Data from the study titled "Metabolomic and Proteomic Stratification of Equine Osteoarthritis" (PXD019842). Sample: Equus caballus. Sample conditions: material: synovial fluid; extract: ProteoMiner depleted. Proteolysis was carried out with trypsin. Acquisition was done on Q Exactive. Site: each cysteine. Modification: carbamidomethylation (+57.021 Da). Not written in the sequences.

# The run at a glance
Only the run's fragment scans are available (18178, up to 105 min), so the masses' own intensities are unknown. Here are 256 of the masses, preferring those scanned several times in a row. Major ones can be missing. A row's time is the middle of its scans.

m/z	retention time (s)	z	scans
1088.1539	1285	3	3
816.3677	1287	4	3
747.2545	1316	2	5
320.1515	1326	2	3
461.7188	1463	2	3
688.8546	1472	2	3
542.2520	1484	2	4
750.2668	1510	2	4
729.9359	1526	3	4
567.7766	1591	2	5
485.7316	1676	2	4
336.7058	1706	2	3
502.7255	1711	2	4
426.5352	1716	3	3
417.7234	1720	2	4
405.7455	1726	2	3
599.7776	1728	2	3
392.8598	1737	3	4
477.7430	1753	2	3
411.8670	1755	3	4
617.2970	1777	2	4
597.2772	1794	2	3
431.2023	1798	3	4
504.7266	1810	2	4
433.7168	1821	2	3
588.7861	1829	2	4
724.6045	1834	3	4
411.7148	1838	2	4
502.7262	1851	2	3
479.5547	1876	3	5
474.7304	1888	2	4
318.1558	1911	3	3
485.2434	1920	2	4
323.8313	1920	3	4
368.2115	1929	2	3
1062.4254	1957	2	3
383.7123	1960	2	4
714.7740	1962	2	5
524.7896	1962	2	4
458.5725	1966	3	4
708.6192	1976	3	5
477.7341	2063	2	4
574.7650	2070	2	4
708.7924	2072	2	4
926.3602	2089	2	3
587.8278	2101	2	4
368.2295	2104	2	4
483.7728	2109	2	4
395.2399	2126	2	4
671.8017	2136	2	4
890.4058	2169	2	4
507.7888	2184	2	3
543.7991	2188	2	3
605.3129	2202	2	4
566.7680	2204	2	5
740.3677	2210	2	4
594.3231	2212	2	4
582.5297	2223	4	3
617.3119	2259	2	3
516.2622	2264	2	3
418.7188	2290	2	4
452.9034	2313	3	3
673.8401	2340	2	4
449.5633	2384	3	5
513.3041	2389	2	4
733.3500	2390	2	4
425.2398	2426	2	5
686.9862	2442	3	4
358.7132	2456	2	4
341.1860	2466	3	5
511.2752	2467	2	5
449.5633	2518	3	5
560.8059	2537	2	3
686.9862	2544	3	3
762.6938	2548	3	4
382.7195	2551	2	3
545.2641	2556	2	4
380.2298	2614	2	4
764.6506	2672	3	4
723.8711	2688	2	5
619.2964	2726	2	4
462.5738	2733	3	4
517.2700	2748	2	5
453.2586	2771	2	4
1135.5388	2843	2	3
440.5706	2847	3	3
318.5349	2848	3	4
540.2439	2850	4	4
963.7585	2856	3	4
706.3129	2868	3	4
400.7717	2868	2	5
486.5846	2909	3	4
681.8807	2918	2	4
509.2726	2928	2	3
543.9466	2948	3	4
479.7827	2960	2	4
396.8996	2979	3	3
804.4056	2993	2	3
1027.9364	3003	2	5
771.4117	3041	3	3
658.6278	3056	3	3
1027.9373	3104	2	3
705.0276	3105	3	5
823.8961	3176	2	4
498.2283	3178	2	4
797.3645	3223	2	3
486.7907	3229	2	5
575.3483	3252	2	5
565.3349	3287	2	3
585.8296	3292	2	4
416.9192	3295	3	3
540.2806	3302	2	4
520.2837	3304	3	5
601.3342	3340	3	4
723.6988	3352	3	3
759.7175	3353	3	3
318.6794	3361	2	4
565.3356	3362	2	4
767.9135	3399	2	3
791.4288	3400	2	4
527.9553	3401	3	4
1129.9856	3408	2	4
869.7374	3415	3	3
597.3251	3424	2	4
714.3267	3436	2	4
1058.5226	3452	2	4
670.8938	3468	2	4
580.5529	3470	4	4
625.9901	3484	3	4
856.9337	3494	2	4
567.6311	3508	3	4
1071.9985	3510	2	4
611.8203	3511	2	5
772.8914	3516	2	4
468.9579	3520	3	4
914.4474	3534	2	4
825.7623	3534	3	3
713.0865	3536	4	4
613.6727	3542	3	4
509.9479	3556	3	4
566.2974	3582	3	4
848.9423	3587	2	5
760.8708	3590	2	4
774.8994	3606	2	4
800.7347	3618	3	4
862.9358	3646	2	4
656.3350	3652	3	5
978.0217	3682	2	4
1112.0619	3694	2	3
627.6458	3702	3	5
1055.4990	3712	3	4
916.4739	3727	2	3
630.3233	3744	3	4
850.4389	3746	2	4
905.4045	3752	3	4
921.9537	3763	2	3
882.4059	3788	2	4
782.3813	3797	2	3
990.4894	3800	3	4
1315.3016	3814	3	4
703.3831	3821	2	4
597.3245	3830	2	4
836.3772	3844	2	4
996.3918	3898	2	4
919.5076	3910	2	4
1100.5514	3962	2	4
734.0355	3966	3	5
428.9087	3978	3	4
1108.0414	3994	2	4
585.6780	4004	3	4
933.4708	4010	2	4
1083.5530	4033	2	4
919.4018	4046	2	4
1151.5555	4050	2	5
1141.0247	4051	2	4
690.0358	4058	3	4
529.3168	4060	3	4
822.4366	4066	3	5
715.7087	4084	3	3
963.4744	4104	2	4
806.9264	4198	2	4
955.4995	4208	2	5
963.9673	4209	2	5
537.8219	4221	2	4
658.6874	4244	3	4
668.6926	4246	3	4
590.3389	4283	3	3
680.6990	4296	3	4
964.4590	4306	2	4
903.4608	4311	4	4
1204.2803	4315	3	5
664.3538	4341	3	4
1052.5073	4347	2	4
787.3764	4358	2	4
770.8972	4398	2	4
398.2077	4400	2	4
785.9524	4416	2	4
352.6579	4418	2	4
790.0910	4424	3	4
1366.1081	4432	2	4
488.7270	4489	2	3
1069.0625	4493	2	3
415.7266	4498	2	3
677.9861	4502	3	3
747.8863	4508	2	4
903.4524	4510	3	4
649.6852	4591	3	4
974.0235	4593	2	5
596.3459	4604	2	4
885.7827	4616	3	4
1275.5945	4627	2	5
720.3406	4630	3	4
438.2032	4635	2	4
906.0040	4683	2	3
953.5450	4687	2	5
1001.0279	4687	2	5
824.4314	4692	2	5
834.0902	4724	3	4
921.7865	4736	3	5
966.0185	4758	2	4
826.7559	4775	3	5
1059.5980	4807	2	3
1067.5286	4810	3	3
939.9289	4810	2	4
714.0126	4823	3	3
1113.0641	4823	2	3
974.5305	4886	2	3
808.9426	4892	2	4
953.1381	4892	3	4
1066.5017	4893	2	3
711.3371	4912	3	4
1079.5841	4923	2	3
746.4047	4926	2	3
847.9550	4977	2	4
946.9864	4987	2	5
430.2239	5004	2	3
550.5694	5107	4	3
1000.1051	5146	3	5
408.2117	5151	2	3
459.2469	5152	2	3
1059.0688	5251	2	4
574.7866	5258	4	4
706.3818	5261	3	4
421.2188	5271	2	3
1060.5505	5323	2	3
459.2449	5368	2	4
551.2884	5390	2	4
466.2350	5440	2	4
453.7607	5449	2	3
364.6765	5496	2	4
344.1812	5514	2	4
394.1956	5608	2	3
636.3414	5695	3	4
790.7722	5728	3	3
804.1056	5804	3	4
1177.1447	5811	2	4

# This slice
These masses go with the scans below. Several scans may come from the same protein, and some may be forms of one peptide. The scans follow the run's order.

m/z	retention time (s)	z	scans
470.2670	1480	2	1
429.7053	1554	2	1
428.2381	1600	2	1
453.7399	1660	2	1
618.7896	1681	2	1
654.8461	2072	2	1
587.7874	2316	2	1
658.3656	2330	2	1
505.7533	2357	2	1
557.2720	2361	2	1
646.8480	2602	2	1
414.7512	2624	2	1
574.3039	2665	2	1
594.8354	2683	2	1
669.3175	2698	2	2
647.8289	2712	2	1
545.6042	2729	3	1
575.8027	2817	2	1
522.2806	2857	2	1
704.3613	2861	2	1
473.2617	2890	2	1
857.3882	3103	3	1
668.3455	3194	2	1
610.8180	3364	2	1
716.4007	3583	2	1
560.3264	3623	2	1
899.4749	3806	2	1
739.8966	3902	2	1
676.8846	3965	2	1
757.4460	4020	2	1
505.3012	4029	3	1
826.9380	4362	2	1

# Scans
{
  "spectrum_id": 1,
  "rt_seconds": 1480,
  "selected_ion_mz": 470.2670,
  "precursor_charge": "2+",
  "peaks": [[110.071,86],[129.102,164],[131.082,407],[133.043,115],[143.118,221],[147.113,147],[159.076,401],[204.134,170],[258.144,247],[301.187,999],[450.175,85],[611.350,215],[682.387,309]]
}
Marked peaks:
m/z 147.113: y(1)
m/z 204.134: y(2)
m/z 301.187: y(3)
m/z 611.350: y(7)
m/z 682.387: y(8)
m/z 159.076: b(2)
m/z 258.144: b(3)
m/z 129.102: y(1)-H2O
m/z 131.082: a(2)
Proposed sequence: SAVAAAPAPGK
Conf.: firm

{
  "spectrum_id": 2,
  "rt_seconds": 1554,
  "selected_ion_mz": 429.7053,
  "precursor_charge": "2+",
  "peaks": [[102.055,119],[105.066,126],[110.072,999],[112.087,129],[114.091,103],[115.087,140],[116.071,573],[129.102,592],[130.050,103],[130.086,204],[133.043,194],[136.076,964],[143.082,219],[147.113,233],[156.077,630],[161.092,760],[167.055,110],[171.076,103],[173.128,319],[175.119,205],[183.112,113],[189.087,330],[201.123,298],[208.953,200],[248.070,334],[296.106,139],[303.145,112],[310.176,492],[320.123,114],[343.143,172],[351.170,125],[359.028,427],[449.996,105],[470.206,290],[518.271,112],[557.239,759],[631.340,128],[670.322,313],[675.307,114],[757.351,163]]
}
Marked peaks:
m/z 147.113: y(1)
m/z 310.176: y(2)
m/z 470.206: y(3)
m/z 557.239: y(4)
m/z 670.322: y(5)
m/z 757.351: y(6)
m/z 189.087: b(2)
m/z 129.102: y(1)-H2O
m/z 130.086: y(1)-NH3
m/z 171.076: b(2)-H2O
m/z 161.092: a(2)
m/z 133.043: immonium C(cam)
m/z 136.076: immonium Y
Proposed sequence: TSISCYK
Conf.: firm

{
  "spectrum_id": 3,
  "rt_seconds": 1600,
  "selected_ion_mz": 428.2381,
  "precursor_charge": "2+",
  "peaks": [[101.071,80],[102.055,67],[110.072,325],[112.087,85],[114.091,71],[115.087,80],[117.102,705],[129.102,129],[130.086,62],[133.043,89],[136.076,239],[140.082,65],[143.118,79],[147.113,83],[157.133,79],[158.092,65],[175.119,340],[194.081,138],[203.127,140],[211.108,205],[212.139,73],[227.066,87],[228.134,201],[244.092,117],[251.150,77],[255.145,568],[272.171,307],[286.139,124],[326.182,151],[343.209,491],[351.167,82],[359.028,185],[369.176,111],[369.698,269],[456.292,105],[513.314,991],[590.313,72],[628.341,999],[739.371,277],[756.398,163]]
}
Marked peaks:
m/z 175.119: y(1)
m/z 272.171: y(2)
m/z 343.209: y(3)
m/z 456.292: y(4)
m/z 513.314: y(5)
m/z 628.341: y(6)
m/z 756.398: y(7)
m/z 228.134: b(2)
m/z 158.092: y(1)-NH3
m/z 255.145: y(2)-NH3
m/z 326.182: y(3)-NH3
m/z 739.371: y(7)-NH3
m/z 369.698: y(7)-H2O^2+
m/z 211.108: b(2)-NH3
m/z 244.092: int(QD)
m/z 286.139: int(DGI)
m/z 101.071: immonium Q
m/z 112.087: immonium R-NH3
Proposed sequence: VQDGIAPR
Conf.: firm

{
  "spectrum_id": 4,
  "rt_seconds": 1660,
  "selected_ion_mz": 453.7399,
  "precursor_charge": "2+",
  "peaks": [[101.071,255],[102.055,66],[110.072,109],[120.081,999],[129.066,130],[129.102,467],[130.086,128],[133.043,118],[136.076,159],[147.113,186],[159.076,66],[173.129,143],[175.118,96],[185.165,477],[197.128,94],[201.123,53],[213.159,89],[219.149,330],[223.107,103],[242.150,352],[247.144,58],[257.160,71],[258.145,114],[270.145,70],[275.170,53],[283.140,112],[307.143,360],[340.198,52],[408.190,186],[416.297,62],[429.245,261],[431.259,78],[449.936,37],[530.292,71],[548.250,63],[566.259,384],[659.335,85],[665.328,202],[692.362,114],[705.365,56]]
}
Marked peaks:
m/z 147.113: y(1)
m/z 307.143: y(2)
m/z 408.190: y(3)
m/z 566.259: y(5)
m/z 665.328: y(6)
m/z 129.066: b(2)
m/z 242.150: b(3)
m/z 129.102: y(1)-H2O
m/z 130.086: y(1)-NH3
m/z 548.250: y(5)-H2O
m/z 101.071: a(2)
m/z 258.145: int(VGT)
m/z 133.043: immonium C(cam)
Proposed sequence: GALVGTTCK
Conf.: firm

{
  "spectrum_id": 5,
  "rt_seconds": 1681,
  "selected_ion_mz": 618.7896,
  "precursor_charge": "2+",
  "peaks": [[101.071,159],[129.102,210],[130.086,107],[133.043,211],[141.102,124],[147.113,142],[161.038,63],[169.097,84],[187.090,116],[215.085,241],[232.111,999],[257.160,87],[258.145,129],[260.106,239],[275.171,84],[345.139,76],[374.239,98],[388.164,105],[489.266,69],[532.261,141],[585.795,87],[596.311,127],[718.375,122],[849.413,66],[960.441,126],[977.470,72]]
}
Marked peaks:
m/z 147.113: y(1)
m/z 275.171: y(2)
m/z 374.239: y(3)
m/z 489.266: y(4)
m/z 718.375: y(6)
m/z 849.413: y(7)
m/z 977.470: y(8)
m/z 260.106: b(2)
m/z 388.164: b(3)
m/z 129.102: y(1)-H2O
m/z 130.086: y(1)-NH3
m/z 257.160: y(2)-H2O
m/z 258.145: y(2)-NH3
m/z 960.441: y(8)-NH3
m/z 133.043: a(1)
m/z 232.111: a(2)
m/z 345.139: int(TQD)
m/z 101.071: immonium Q
Proposed sequence: CVQMTQDVQK
Conf.: firm

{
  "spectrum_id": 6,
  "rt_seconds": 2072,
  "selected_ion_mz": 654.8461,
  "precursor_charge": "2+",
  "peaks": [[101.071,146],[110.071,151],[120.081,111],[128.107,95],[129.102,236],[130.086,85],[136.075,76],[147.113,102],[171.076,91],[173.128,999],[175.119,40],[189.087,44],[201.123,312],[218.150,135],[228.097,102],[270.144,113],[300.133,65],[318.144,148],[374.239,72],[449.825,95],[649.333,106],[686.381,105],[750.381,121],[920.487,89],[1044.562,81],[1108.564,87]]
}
Marked peaks:
m/z 147.113: y(1)
m/z 218.150: y(2)
m/z 374.239: y(4)
m/z 649.333: y(7)
m/z 750.381: y(8)
m/z 920.487: y(10)
m/z 1108.564: y(12)
m/z 201.123: b(2)
m/z 129.102: y(1)-H2O
m/z 130.086: y(1)-NH3
m/z 686.381: y(8)-CH4SO
m/z 1044.562: y(12)-CH4SO
m/z 270.144: b(3)-H2O
m/z 173.128: a(2)
m/z 171.076: int(ST-H2O)
m/z 189.087: int(ST)
Proposed sequence: TVSTGLTGAM(ox)GVAK
Conf.: firm

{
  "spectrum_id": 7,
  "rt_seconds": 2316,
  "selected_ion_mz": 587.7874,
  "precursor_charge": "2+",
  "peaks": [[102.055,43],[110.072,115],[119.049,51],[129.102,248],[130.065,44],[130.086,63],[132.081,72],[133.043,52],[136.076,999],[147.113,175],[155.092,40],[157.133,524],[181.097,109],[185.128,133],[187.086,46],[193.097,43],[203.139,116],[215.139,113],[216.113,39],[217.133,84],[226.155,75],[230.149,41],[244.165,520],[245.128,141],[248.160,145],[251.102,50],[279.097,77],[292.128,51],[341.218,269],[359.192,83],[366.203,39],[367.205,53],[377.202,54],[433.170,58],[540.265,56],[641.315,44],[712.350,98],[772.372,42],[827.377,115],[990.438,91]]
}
Marked peaks:
m/z 147.113: y(1)
m/z 248.160: y(2)
m/z 377.202: y(3)
m/z 540.265: y(4)
m/z 641.315: y(5)
m/z 712.350: y(6)
m/z 827.377: y(7)
m/z 990.438: y(8)
m/z 185.128: b(2)
m/z 129.102: y(1)-H2O
m/z 130.086: y(1)-NH3
m/z 230.149: y(2)-H2O
m/z 359.192: y(3)-H2O
m/z 157.133: a(2)
m/z 251.102: int(YD-CO)
m/z 279.097: int(YD)
m/z 102.055: immonium E
m/z 136.076: immonium Y
Proposed sequence: ALYDATYETK
Conf.: firm

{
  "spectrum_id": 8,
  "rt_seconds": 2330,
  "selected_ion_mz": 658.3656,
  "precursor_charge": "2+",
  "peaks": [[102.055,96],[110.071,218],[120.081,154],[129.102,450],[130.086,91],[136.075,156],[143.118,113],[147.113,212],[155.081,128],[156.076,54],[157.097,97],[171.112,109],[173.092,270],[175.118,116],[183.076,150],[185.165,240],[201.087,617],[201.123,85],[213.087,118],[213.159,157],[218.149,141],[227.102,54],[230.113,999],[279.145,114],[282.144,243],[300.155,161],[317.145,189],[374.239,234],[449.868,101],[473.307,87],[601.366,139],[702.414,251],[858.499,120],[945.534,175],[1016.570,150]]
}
Marked peaks:
m/z 147.113: y(1)
m/z 218.149: y(2)
m/z 374.239: y(4)
m/z 473.307: y(5)
m/z 601.366: y(7)
m/z 702.414: y(8)
m/z 858.499: y(10)
m/z 945.534: y(11)
m/z 1016.570: y(12)
m/z 201.087: b(2)
m/z 300.155: b(3)
m/z 129.102: y(1)-H2O
m/z 130.086: y(1)-NH3
m/z 201.123: y(2)-NH3
m/z 183.076: b(2)-H2O
m/z 282.144: b(3)-H2O
m/z 102.055: a(1)
m/z 173.092: a(2)
m/z 143.118: int(AV-CO)
m/z 157.097: int(GV)
m/z 171.112: int(AV)
m/z 230.113: int(TGA)
Proposed sequence: EAVASGVTGAVGVAK
Conf.: firm

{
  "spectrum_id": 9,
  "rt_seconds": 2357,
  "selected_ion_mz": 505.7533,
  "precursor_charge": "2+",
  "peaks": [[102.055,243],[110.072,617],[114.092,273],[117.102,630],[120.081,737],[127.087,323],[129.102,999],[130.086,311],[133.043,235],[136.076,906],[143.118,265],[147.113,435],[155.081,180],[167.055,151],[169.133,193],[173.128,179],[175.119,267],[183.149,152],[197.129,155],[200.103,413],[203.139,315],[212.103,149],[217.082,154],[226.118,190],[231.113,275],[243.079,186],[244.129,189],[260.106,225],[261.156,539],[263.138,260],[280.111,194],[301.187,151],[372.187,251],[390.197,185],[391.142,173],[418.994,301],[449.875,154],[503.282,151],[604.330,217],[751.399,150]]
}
Marked peaks:
m/z 147.113: y(1)
m/z 261.156: y(2)
m/z 390.197: y(3)
m/z 503.282: y(4)
m/z 604.330: y(5)
m/z 751.399: y(6)
m/z 260.106: b(2)
m/z 129.102: y(1)-H2O
m/z 130.086: y(1)-NH3
m/z 244.129: y(2)-NH3
m/z 372.187: y(3)-H2O
m/z 102.055: immonium E
m/z 120.081: immonium F
m/z 133.043: immonium C(cam)
Proposed sequence: VCFTIENK
Conf.: firm

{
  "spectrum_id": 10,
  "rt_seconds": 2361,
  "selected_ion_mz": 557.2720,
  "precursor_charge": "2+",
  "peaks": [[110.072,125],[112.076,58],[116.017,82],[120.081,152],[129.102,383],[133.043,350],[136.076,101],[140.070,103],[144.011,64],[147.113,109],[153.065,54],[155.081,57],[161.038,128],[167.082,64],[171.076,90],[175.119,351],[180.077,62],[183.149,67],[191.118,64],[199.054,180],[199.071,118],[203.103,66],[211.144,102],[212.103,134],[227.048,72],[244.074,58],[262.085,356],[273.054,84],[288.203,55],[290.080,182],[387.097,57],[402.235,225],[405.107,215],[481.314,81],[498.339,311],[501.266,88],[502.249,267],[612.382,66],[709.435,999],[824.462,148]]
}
Marked peaks:
m/z 175.119: y(1)
m/z 288.203: y(2)
m/z 498.339: y(4)
m/z 612.382: y(5)
m/z 709.435: y(6)
m/z 824.462: y(7)
m/z 290.080: b(2)
m/z 405.107: b(3)
m/z 481.314: y(4)-NH3
m/z 387.097: b(3)-H2O
m/z 133.043: a(1)
m/z 262.085: a(2)
m/z 183.149: int(PL-CO)
m/z 211.144: int(PL)
m/z 212.103: int(PN)
Proposed sequence: CEDPNPLIR
Conf.: firm

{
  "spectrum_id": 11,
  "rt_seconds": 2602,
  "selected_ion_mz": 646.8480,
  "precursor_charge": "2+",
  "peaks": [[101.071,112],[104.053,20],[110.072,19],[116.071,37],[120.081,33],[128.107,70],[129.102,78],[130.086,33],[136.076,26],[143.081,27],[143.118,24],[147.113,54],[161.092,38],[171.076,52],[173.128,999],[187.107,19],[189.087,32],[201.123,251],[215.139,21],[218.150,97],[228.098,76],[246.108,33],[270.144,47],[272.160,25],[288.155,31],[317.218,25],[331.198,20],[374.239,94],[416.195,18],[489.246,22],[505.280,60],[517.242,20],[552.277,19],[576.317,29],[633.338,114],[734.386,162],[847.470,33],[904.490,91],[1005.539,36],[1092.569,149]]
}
Compared with scan 6, the neutral mass is about 16.00 Da lighter. The peaks in common include scan 6's b(2), y(1), y(2) and y(4). Moved by the same mass: scan 6's y(7) to 633.338, y(8) to 734.386, y(10) to 904.490, y(12) to 1092.569.
Marked peaks:
m/z 147.113: y(1)
m/z 218.150: y(2)
m/z 317.218: y(3)
m/z 374.239: y(4)
m/z 505.280: y(5)
m/z 576.317: y(6)
m/z 633.338: y(7)
m/z 734.386: y(8)
m/z 847.470: y(9)
m/z 904.490: y(10)
m/z 1005.539: y(11)
m/z 1092.569: y(12)
m/z 201.123: b(2)
m/z 288.155: b(3)
m/z 129.102: y(1)-H2O
m/z 130.086: y(1)-NH3
m/z 270.144: b(3)-H2O
m/z 173.128: a(2)
m/z 161.092: int(ST-CO)
m/z 171.076: int(ST-H2O)
m/z 187.107: int(VS)
m/z 189.087: int(ST)
m/z 215.139: int(LT)
m/z 228.098: int(STG-H2O)
m/z 246.108: int(STG)
m/z 272.160: int(TGL)
m/z 104.053: immonium M
Proposed sequence: TVSTGLTGAMGVAK
Conf.: firm

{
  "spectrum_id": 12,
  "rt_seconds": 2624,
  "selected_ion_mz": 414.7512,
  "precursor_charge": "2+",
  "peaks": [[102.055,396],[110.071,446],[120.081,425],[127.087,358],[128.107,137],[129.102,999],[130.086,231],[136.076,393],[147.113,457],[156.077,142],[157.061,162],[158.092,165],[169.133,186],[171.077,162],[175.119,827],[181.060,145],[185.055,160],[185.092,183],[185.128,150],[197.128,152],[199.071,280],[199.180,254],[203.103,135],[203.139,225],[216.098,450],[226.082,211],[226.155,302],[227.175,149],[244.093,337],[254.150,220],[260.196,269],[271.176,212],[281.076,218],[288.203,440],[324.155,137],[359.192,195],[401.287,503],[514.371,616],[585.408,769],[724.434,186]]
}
Marked peaks:
m/z 175.119: y(1)
m/z 288.203: y(2)
m/z 401.287: y(3)
m/z 514.371: y(4)
m/z 585.408: y(5)
m/z 244.093: b(2)
m/z 158.092: y(1)-NH3
m/z 271.176: y(2)-NH3
m/z 226.082: b(2)-H2O
m/z 216.098: a(2)
m/z 102.055: immonium E
Proposed sequence: NEALLLR
Conf.: firm

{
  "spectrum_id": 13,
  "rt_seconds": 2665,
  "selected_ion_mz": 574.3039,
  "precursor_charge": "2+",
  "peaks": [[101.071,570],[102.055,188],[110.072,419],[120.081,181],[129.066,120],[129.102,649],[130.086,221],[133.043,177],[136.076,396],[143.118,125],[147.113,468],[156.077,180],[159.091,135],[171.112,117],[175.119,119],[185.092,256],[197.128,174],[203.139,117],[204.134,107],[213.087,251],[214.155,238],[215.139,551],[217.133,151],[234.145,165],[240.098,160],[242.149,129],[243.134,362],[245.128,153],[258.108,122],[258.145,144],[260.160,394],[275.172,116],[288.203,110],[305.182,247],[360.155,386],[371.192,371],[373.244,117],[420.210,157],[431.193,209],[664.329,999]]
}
Marked peaks:
m/z 147.113: y(1)
m/z 234.145: y(2)
m/z 305.182: y(3)
m/z 420.210: y(4)
m/z 664.329: y(6)
m/z 243.134: b(2)
m/z 371.192: b(3)
m/z 129.102: y(1)-H2O
m/z 130.086: y(1)-NH3
m/z 215.139: a(2)
m/z 360.155: int(PFD)
m/z 431.193: int(PFDA)
m/z 101.071: immonium Q
m/z 102.055: immonium E
m/z 120.081: immonium F
Proposed sequence: IEQIPFDASK
Conf.: firm

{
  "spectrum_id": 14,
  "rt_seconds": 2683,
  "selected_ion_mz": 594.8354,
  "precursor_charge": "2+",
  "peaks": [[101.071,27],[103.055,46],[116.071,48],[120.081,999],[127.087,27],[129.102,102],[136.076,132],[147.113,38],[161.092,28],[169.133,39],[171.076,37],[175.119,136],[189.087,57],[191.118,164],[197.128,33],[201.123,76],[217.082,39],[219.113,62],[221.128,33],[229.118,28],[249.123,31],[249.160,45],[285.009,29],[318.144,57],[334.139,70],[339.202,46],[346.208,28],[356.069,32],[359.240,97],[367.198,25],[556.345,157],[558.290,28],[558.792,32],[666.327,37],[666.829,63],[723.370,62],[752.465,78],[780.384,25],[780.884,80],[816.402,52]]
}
Marked peaks:
m/z 147.113: y(1)
m/z 346.208: y(3)
m/z 556.345: y(5)
m/z 752.465: y(7)
m/z 189.087: b(2)
m/z 129.102: y(1)-H2O
m/z 201.123: y(2)-NH3
m/z 171.076: b(2)-H2O
m/z 318.144: b(3)-H2O
m/z 161.092: a(2)
m/z 169.133: int(PV-CO)
m/z 197.128: int(PV)
m/z 221.128: int(TF-CO)
m/z 249.123: int(TF)
m/z 339.202: int(PIQ)
m/z 101.071: immonium Q
m/z 120.081: immonium F
Proposed sequence: STFTPVPIQAK
Conf.: firm

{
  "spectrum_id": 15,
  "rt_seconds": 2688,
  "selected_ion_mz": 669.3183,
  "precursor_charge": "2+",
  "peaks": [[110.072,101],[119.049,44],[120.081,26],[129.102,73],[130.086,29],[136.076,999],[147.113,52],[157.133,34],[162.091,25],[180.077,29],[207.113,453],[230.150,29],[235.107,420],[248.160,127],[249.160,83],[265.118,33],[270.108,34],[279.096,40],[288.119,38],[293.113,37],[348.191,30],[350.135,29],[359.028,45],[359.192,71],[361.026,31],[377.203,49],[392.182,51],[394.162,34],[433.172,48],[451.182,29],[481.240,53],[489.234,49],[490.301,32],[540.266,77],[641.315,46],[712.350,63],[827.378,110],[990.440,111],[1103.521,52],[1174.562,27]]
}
Compared with scan 7, the neutral mass is about 163.06 Da heavier. Recurring here: that scan's y(1), y(2), y(3), y(4), y(5), y(6), y(7) and y(8). Shifted by that mass: that scan's b(2) to 348.191 (b(3) here).
Marked peaks:
m/z 147.113: y(1)
m/z 248.160: y(2)
m/z 377.203: y(3)
m/z 540.266: y(4)
m/z 641.315: y(5)
m/z 712.350: y(6)
m/z 827.378: y(7)
m/z 990.440: y(8)
m/z 1103.521: y(9)
m/z 1174.562: y(10)
m/z 235.107: b(2)
m/z 348.191: b(3)
m/z 129.102: y(1)-H2O
m/z 130.086: y(1)-NH3
m/z 230.150: y(2)-H2O
m/z 359.192: y(3)-H2O
m/z 207.113: a(2)
m/z 265.118: int(TY)
m/z 270.108: int(DAT-H2O)
m/z 279.096: int(YD)
m/z 288.119: int(DAT)
m/z 293.113: int(YE)
m/z 350.135: int(YDA)
m/z 392.182: int(LYD)
m/z 394.162: int(TYE)
m/z 451.182: int(YDAT)
m/z 136.076: immonium Y
Proposed sequence: YALYDATYETK
Conf.: firm

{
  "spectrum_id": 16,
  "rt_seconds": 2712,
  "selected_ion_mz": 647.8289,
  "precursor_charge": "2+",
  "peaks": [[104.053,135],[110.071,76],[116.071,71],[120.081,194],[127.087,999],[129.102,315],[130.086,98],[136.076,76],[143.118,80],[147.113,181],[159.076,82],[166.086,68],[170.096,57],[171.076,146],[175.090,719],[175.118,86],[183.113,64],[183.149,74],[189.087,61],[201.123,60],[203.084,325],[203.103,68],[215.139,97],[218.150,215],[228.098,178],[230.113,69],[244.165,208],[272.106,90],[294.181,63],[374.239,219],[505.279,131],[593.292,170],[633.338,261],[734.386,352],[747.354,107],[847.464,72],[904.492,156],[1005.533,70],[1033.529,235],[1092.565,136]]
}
Marked peaks:
m/z 147.113: y(1)
m/z 218.150: y(2)
m/z 374.239: y(4)
m/z 505.279: y(5)
m/z 633.338: y(7)
m/z 734.386: y(8)
m/z 847.464: y(9)
m/z 904.492: y(10)
m/z 1005.533: y(11)
m/z 1092.565: y(12)
m/z 203.084: b(2)
m/z 129.102: y(1)-H2O
m/z 130.086: y(1)-NH3
m/z 201.123: y(2)-NH3
m/z 272.106: b(3)-H2O
m/z 175.090: a(2)
m/z 159.076: int(TG)
m/z 171.076: int(ST-H2O)
m/z 189.087: int(ST)
m/z 215.139: int(LT)
m/z 230.113: int(TGA)
m/z 104.053: immonium M
Proposed sequence: AMSTGLTGAMGVAK
Conf.: firm

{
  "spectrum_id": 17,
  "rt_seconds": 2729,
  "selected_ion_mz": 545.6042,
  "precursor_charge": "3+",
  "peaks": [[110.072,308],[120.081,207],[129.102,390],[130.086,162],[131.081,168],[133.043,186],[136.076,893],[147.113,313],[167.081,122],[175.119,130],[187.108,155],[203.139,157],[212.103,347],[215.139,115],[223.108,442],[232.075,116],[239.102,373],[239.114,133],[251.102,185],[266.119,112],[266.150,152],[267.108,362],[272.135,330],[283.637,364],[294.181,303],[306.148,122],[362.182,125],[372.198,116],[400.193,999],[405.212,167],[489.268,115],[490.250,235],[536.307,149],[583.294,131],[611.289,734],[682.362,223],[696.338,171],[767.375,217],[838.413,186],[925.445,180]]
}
Marked peaks:
m/z 147.113: y(1)
m/z 294.181: y(2)
m/z 536.307: y(4)
m/z 696.338: y(5)
m/z 767.375: y(6)
m/z 838.413: y(7)
m/z 925.445: y(8)
m/z 272.135: b(2)
m/z 400.193: b(3)
m/z 611.289: b(5)
m/z 306.148: b(5)^2+
m/z 129.102: y(1)-H2O
m/z 130.086: y(1)-NH3
m/z 405.212: y(3)-H2O
m/z 372.198: a(3)
m/z 583.294: a(5)
m/z 187.108: int(VS)
m/z 212.103: int(PN)
m/z 232.075: int(AC)
m/z 120.081: immonium F
m/z 133.043: immonium C(cam)
Proposed sequence: RDQPNVSAACLEFK
Conf.: firm

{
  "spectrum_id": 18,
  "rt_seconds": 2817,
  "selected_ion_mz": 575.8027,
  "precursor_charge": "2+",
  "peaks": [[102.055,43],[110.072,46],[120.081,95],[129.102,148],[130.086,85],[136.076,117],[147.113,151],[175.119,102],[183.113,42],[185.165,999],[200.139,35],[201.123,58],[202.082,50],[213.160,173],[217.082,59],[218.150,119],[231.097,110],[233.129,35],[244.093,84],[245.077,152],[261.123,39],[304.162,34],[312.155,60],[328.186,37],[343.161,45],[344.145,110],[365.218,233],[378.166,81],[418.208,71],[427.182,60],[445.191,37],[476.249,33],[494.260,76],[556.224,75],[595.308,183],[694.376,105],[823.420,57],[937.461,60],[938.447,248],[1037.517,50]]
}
Marked peaks: -
Proposed sequence: none found

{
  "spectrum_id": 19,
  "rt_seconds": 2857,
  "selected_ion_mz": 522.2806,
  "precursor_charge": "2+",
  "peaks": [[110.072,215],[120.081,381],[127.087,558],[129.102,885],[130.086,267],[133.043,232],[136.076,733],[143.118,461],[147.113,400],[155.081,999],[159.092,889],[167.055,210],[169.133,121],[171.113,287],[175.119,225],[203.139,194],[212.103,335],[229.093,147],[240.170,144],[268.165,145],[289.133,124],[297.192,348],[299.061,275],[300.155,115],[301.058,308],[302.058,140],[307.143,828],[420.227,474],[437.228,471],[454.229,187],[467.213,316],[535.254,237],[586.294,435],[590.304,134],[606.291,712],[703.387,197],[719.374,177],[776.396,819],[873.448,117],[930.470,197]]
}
Marked peaks:
m/z 147.113: y(1)
m/z 307.143: y(2)
m/z 420.227: y(3)
m/z 535.254: y(4)
m/z 606.291: y(5)
m/z 719.374: y(6)
m/z 776.396: y(7)
m/z 873.448: y(8)
m/z 437.228: y(8)^2+
m/z 930.470: y(9)
m/z 171.113: b(2)
m/z 268.165: b(3)
m/z 129.102: y(1)-H2O
m/z 130.086: y(1)-NH3
m/z 289.133: y(2)-H2O
m/z 143.118: a(2)
m/z 240.170: a(3)
m/z 212.103: int(GPG)
m/z 300.155: int(IAD)
m/z 454.229: int(PGIAD)
m/z 133.043: immonium C(cam)
Proposed sequence: LGPGIADLCK
Conf.: firm

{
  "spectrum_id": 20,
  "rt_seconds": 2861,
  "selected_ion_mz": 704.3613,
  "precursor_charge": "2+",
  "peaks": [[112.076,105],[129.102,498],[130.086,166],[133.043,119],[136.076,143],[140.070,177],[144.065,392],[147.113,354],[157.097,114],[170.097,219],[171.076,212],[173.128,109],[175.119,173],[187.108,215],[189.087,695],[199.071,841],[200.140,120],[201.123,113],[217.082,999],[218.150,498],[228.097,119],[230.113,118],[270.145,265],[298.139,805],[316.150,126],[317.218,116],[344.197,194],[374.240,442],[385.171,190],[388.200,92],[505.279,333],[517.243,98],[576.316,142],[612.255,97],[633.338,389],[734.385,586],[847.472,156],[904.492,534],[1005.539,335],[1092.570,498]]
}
Relative to scan 11, this peptide measures about 115.03 Da heavier. Shared peaks include that scan's y(5), y(6), y(7), y(8), y(9), y(10), y(11) and y(12). Moved by the same mass: scan 11's b(2) to 316.150 (b(3) here).
Marked peaks:
m/z 147.113: y(1)
m/z 218.150: y(2)
m/z 317.218: y(3)
m/z 374.240: y(4)
m/z 505.279: y(5)
m/z 576.316: y(6)
m/z 633.338: y(7)
m/z 734.385: y(8)
m/z 847.472: y(9)
m/z 904.492: y(10)
m/z 1005.539: y(11)
m/z 1092.570: y(12)
m/z 217.082: b(2)
m/z 316.150: b(3)
m/z 129.102: y(1)-H2O
m/z 130.086: y(1)-NH3
m/z 200.140: y(2)-H2O
m/z 201.123: y(2)-NH3
m/z 199.071: b(2)-H2O
m/z 298.139: b(3)-H2O
m/z 385.171: b(4)-H2O
m/z 189.087: a(2)
m/z 157.097: int(GV)
m/z 187.108: int(VS)
m/z 230.113: int(TGA)
Proposed sequence: DTVSTGLTGAMGVAK
Conf.: firm

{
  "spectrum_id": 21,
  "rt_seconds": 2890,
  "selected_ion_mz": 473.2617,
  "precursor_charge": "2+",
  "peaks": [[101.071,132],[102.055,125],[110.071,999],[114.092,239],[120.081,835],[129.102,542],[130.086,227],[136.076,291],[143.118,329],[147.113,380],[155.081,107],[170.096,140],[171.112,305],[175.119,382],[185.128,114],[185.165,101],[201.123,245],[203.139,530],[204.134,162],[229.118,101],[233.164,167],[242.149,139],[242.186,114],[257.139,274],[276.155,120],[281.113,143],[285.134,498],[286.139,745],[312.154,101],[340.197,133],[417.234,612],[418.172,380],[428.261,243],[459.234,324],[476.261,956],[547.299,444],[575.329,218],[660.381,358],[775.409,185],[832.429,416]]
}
Marked peaks:
m/z 175.119: y(1)
m/z 476.261: y(4)
m/z 547.299: y(5)
m/z 660.381: y(6)
m/z 775.409: y(7)
m/z 832.429: y(8)
m/z 171.112: b(2)
m/z 286.139: b(3)
m/z 459.234: y(4)-NH3
m/z 143.118: a(2)
m/z 155.081: int(PG)
m/z 185.128: int(LA)
m/z 201.123: int(DL-CO)
m/z 229.118: int(DL)
m/z 120.081: immonium F
Proposed sequence: LGDLAPGFR
Conf.: firm

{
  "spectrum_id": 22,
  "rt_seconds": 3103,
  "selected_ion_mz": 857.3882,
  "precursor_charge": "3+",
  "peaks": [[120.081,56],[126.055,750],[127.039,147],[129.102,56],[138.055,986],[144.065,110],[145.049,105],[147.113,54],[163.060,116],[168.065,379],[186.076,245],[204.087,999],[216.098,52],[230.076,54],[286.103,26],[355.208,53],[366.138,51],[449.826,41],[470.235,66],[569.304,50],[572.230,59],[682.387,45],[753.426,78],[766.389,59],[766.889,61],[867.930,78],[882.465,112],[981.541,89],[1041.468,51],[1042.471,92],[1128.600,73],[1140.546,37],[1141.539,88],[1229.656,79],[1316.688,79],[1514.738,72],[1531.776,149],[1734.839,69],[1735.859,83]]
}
Marked peaks:
m/z 147.113: y(1)
m/z 355.208: y(3)
m/z 470.235: y(4)
m/z 569.304: y(5)
m/z 682.387: y(6)
m/z 753.426: y(7)
m/z 882.465: y(8)
m/z 981.541: y(9)
m/z 1128.600: y(10)
m/z 1229.656: y(11)
m/z 1316.688: y(12)
m/z 216.098: b(2)
m/z 129.102: y(1)-H2O
m/z 286.103: b(3)-NH3
m/z 138.055: oxonium HexNAc fragment
m/z 144.065: oxonium HexNAc fragment
m/z 168.065: oxonium HexNAc-2H2O
m/z 186.076: oxonium HexNAc-H2O
m/z 204.087: oxonium HexNAc
m/z 366.138: oxonium HexHexNAc
m/z 766.389: Y0^2+
m/z 867.930: Y1^2+
m/z 1531.776: Y0
m/z 1734.839: Y1
m/z 120.081: immonium F
m/z 766.889: Y0^2+ 13C
Proposed sequence: TNSTFVEALVDHAK, glycosylated (about 1038 Da of glycan, composition uncertain)
Conf.: good

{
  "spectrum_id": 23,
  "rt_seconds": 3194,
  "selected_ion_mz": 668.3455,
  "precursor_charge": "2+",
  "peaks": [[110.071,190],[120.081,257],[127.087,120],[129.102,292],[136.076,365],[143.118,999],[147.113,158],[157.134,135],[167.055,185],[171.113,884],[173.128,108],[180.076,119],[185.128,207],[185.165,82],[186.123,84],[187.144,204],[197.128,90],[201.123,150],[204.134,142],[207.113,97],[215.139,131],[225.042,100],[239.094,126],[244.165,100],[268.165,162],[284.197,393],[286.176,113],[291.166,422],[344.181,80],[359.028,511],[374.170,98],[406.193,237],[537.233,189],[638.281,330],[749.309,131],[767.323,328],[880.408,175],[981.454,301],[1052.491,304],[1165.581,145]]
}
Marked peaks:
m/z 147.113: y(1)
m/z 204.134: y(2)
m/z 291.166: y(3)
m/z 406.193: y(4)
m/z 537.233: y(5)
m/z 638.281: y(6)
m/z 767.323: y(7)
m/z 880.408: y(8)
m/z 981.454: y(9)
m/z 1052.491: y(10)
m/z 1165.581: y(11)
m/z 171.113: b(2)
m/z 284.197: b(3)
m/z 129.102: y(1)-H2O
m/z 186.123: y(2)-H2O
m/z 749.309: y(7)-H2O
m/z 143.118: a(2)
m/z 157.134: int(LA-CO)
m/z 185.128: int(LA)
m/z 187.144: int(TL-CO)
m/z 197.128: int(TL-H2O)
m/z 215.139: int(TL)
m/z 268.165: int(LAT-H2O)
m/z 286.176: int(LAT)
m/z 344.181: int(TLE)
Proposed sequence: AVLATLETMDSGK
Conf.: firm

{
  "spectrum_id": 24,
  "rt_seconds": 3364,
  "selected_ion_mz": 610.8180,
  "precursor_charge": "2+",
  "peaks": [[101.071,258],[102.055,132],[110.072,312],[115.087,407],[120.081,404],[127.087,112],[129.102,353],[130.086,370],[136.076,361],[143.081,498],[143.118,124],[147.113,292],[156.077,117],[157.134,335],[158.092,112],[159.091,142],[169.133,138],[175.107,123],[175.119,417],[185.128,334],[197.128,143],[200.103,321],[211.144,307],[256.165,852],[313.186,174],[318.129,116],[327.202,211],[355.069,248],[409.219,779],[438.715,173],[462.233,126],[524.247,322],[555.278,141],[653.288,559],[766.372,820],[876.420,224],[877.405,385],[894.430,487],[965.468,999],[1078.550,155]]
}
Marked peaks:
m/z 175.119: y(1)
m/z 409.219: y(3)
m/z 524.247: y(4)
m/z 653.288: y(5)
m/z 766.372: y(6)
m/z 894.430: y(7)
m/z 965.468: y(8)
m/z 1078.550: y(9)
m/z 143.081: b(2)
m/z 256.165: b(3)
m/z 327.202: b(4)
m/z 158.092: y(1)-NH3
m/z 876.420: y(7)-H2O
m/z 877.405: y(7)-NH3
m/z 438.715: y(7)-H2O^2+
m/z 115.087: a(2)
m/z 157.134: int(AL-CO)
m/z 185.128: int(AL)
m/z 200.103: int(AQ)
m/z 313.186: int(LAQ)
m/z 101.071: immonium Q
m/z 102.055: immonium E
m/z 120.081: immonium F
Proposed sequence: AALAQLEDSFR
Conf.: firm

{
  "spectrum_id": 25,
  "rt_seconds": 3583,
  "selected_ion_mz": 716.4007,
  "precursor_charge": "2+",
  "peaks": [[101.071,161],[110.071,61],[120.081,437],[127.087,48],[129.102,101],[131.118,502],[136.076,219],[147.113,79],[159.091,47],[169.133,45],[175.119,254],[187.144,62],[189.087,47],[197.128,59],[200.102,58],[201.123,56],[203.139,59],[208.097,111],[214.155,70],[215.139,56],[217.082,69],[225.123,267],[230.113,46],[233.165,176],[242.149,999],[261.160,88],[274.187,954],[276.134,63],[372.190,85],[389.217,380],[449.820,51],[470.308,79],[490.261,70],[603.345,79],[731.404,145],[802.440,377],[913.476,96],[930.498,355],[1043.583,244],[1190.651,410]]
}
Marked peaks:
m/z 175.119: y(1)
m/z 274.187: y(2)
m/z 490.261: y(4)
m/z 603.345: y(5)
m/z 731.404: y(6)
m/z 802.440: y(7)
m/z 930.498: y(8)
m/z 1190.651: y(10)
m/z 242.149: b(2)
m/z 389.217: b(3)
m/z 1043.583: b(9)
m/z 913.476: y(8)-NH3
m/z 225.123: b(2)-NH3
m/z 372.190: b(3)-NH3
m/z 214.155: a(2)
m/z 187.144: int(LT-CO)
m/z 189.087: int(TD-CO)
m/z 197.128: int(LT-H2O)
m/z 200.102: int(QA)
m/z 215.139: int(LT)
m/z 217.082: int(TD)
m/z 233.165: int(FL-CO)
m/z 261.160: int(FL)
m/z 276.134: int(QF)
m/z 101.071: immonium Q
m/z 120.081: immonium F
Proposed sequence: LQFLQAQLTDVR
Conf.: firm

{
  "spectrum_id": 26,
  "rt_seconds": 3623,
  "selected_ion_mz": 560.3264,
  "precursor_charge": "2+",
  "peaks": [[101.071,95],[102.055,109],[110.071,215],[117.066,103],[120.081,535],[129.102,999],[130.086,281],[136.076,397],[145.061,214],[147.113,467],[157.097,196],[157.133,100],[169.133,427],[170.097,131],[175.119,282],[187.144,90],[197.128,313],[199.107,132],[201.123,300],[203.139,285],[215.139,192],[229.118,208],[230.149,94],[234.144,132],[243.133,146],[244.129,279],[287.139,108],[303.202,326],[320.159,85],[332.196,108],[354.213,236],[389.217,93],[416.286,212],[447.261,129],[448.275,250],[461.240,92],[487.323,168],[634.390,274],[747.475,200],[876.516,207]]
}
Marked peaks:
m/z 147.113: y(1)
m/z 303.202: y(3)
m/z 416.286: y(4)
m/z 487.323: y(5)
m/z 634.390: y(6)
m/z 747.475: y(7)
m/z 876.516: y(8)
m/z 145.061: b(2)
m/z 244.129: b(3)
m/z 129.102: y(1)-H2O
m/z 130.086: y(1)-NH3
m/z 117.066: a(2)
m/z 332.196: int(LFA)
m/z 389.217: int(FAIG)
m/z 461.240: int(ELFA)
m/z 102.055: immonium E
m/z 120.081: immonium F
Proposed sequence: SGVELFAIGVK
Conf.: firm

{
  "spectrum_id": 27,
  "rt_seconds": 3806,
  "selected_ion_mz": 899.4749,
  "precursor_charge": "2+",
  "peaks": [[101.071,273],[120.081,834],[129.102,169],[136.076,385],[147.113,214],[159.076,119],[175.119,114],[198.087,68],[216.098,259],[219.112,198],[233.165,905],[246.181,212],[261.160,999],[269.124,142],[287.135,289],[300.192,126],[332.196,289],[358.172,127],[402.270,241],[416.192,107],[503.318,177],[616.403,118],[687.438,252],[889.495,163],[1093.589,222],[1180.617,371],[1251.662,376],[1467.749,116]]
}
Marked peaks:
m/z 147.113: y(1)
m/z 246.181: y(2)
m/z 402.270: y(4)
m/z 503.318: y(5)
m/z 616.403: y(6)
m/z 687.438: y(7)
m/z 889.495: y(9)
m/z 1093.589: y(11)
m/z 1180.617: y(12)
m/z 1251.662: y(13)
m/z 261.160: b(2)
m/z 332.196: b(3)
m/z 129.102: y(1)-H2O
m/z 233.165: a(2)
m/z 159.076: int(AS)
m/z 198.087: int(SQ-H2O)
m/z 216.098: int(SQ)
m/z 219.112: int(FA)
m/z 269.124: int(ASQ-H2O)
m/z 287.135: int(ASQ)
m/z 358.172: int(ASQA)
m/z 101.071: immonium Q
m/z 120.081: immonium F
Proposed sequence: IFASQASGFSDALTGVVK
Conf.: firm

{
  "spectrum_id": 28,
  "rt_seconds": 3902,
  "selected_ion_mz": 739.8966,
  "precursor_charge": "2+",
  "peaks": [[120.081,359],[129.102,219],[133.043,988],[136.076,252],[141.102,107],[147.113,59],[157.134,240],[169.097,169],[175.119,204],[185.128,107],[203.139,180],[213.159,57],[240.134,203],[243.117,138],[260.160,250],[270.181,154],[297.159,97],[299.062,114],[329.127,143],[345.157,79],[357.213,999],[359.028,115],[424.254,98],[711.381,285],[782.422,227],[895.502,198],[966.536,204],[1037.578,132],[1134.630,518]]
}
Marked peaks:
m/z 175.119: y(1)
m/z 711.381: y(5)
m/z 782.422: y(6)
m/z 895.502: y(7)
m/z 966.536: y(8)
m/z 1037.578: y(9)
m/z 1134.630: y(10)
m/z 185.128: b(2)
m/z 345.157: b(3)
m/z 157.134: a(2)
m/z 240.134: int(PAA)
m/z 329.127: int(CPA)
m/z 424.254: int(PAALA)
m/z 133.043: immonium C(cam)
m/z 136.076: immonium Y
Proposed sequence: ALCPAALAPYYLR
Conf.: firm

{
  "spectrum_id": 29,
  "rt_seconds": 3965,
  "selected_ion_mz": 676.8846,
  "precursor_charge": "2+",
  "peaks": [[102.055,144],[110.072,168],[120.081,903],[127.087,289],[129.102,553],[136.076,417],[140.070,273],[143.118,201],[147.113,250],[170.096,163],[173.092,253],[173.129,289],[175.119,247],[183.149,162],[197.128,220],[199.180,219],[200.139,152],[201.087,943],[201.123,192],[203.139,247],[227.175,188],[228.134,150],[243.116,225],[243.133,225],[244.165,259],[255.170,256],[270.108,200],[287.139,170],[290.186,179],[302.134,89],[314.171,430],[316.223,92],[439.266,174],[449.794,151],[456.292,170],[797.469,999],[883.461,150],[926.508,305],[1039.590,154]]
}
Marked peaks:
m/z 175.119: y(1)
m/z 456.292: y(4)
m/z 797.469: y(7)
m/z 926.508: y(8)
m/z 1039.590: y(9)
m/z 201.087: b(2)
m/z 314.171: b(3)
m/z 439.266: y(4)-NH3
m/z 173.092: a(2)
m/z 102.055: immonium E
Proposed sequence: AELLEPLMPAIR
Conf.: firm

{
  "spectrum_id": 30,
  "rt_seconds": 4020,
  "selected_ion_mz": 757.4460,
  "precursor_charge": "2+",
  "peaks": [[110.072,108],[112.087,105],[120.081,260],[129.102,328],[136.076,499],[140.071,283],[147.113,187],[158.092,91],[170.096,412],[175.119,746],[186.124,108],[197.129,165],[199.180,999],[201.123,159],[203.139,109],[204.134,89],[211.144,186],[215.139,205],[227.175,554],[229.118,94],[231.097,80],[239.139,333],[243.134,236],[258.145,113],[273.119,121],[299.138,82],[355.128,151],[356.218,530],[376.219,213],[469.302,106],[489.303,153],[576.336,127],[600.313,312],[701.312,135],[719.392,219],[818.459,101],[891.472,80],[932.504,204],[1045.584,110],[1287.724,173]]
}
Marked peaks:
m/z 147.113: y(1)
m/z 376.219: y(3)
m/z 489.303: y(4)
m/z 719.392: y(6)
m/z 818.459: y(7)
m/z 932.504: y(8)
m/z 1045.584: y(9)
m/z 1287.724: y(11)
m/z 227.175: b(2)
m/z 356.218: b(3)
m/z 469.302: b(4)
m/z 129.102: y(1)-H2O
m/z 258.145: y(2)-NH3
m/z 199.180: a(2)
Proposed sequence: IIELLNVTELTQK
Conf.: firm

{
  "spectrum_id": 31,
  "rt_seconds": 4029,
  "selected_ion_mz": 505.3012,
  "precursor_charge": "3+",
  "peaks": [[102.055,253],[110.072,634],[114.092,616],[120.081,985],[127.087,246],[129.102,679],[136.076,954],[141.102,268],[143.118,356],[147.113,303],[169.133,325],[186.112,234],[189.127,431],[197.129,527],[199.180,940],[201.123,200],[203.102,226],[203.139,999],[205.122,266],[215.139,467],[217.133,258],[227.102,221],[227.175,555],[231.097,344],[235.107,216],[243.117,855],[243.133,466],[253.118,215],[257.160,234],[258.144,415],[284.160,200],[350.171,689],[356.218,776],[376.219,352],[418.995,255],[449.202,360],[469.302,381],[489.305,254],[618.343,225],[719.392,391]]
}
Same neutral mass as scan 30, at another charge and at about the same time. Recurring here: that scan's b(2), b(3), b(4), y(1), y(3), y(4) and y(6).
Marked peaks:
m/z 147.113: y(1)
m/z 376.219: y(3)
m/z 489.305: y(4)
m/z 618.343: y(5)
m/z 719.392: y(6)
m/z 227.175: b(2)
m/z 356.218: b(3)
m/z 469.302: b(4)
m/z 129.102: y(1)-H2O
m/z 257.160: y(2)-H2O
m/z 258.144: y(2)-NH3
m/z 199.180: a(2)
m/z 102.055: immonium E
Proposed sequence: IIELLNVTELTQK
Conf.: firm

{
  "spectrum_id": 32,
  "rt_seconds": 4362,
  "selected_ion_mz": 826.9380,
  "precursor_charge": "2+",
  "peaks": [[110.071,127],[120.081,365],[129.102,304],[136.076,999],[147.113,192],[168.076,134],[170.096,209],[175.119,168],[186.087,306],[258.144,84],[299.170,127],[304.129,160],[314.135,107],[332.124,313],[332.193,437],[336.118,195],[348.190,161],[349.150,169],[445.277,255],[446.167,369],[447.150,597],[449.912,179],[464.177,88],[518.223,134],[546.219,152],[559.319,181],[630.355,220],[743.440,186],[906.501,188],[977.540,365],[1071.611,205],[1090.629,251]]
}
Marked peaks:
m/z 147.113: y(1)
m/z 332.193: y(3)
m/z 445.277: y(4)
m/z 559.319: y(5)
m/z 630.355: y(6)
m/z 743.440: y(7)
m/z 906.501: y(8)
m/z 977.540: y(9)
m/z 1090.629: y(10)
m/z 186.087: b(2)
m/z 349.150: b(3)
m/z 464.177: b(4)
m/z 129.102: y(1)-H2O
m/z 258.144: y(2)-NH3
m/z 168.076: b(2)-H2O
m/z 332.124: b(3)-NH3
m/z 446.167: b(4)-H2O
m/z 447.150: b(4)-NH3
m/z 546.219: b(5)-NH3
m/z 299.170: int(LAN)
m/z 336.118: int(GYD)
m/z 348.190: int(IAY)
m/z 136.076: immonium Y
Proposed sequence: QGYDVIAYLANIGQK
Conf.: firm

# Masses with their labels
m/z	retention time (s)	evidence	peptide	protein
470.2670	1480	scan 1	SAVAAAPAPGK	ARHGAP17
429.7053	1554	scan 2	TSISCYK	FERMT2
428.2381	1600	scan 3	VQDGIAPR	USP5
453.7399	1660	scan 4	GALVGTTCK	CORO7
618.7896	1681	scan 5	CVQMTQDVQK	PFKP
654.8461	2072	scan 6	TVSTGLTGAM(ox)GVAK	PLIN4
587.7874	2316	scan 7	ALYDATYETK	CFL1
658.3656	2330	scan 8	EAVASGVTGAVGVAK	PLIN4
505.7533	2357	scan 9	VCFTIENK	SND1
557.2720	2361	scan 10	CEDPNPLIR	AP1B1
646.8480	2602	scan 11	TVSTGLTGAMGVAK	PLIN4
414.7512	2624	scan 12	NEALLLR	FERMT2
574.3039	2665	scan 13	IEQIPFDASK	SCIN
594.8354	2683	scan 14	STFTPVPIQAK	AGT
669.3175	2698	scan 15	YALYDATYETK	CFL1
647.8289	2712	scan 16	AMSTGLTGAMGVAK	PLIN4
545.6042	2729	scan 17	RDQPNVSAACLEFK	CILP
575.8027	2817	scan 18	unknown	-
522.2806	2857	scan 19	LGPGIADLCK	PSAP
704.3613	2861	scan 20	DTVSTGLTGAMGVAK	PLIN4
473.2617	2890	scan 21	LGDLAPGFR	PLIN4
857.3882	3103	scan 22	TNSTFVEALVDHAK with an N-glycan of about 1038 Da, composition not settled	PSAP
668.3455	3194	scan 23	AVLATLETMDSGK	ALDH1A3
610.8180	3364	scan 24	AALAQLEDSFR	PLIN4
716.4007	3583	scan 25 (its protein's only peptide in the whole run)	LQFLQAQLTDVR	MARCO (rests on one peptide)
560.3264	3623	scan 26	SGVELFAIGVK	COL14A1
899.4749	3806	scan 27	IFASQASGFSDALTGVVK	COL14A1
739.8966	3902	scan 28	ALCPAALAPYYLR	HSPB6
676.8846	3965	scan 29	AELLEPLMPAIR	COPB1
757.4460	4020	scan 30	IIELLNVTELTQK	STAT1
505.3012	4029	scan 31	IIELLNVTELTQK	STAT1
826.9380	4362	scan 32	QGYDVIAYLANIGQK	ASS1

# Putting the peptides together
- Scans 2 and 12: 2 peptides of FERM domain containing kindlin 2 (FERMT2, A0A9L0S7S8). These scans cover residues 345-351 and 480-486 of its 758 residues.
- Scans 6, 8, 11, 16, 20, 21 and 24: 6 peptides of Perilipin-4 (PLIN4, A0A3Q2LFC7). These scans cover residues 136-150, 235-249, 401-414, 1227-1235 and 1255-1265 of its 1405 residues.
- Scans 7 and 15: 2 peptides of Cofilin 1 (CFL1, F7DXG8). These scans cover residues 112-122 of its 196 residues.
- Scans 19 and 22: 2 peptides of Prosaposin (PSAP, F6YQM5). These scans cover residues 214-227 and 233-242 of its 551 residues.
- Scans 26 and 27: 2 peptides of Collagen alpha-1(XIV) chain (COL14A1, A0A9L0RD15). These scans cover residues 285-295 and 899-916 of its 1796 residues.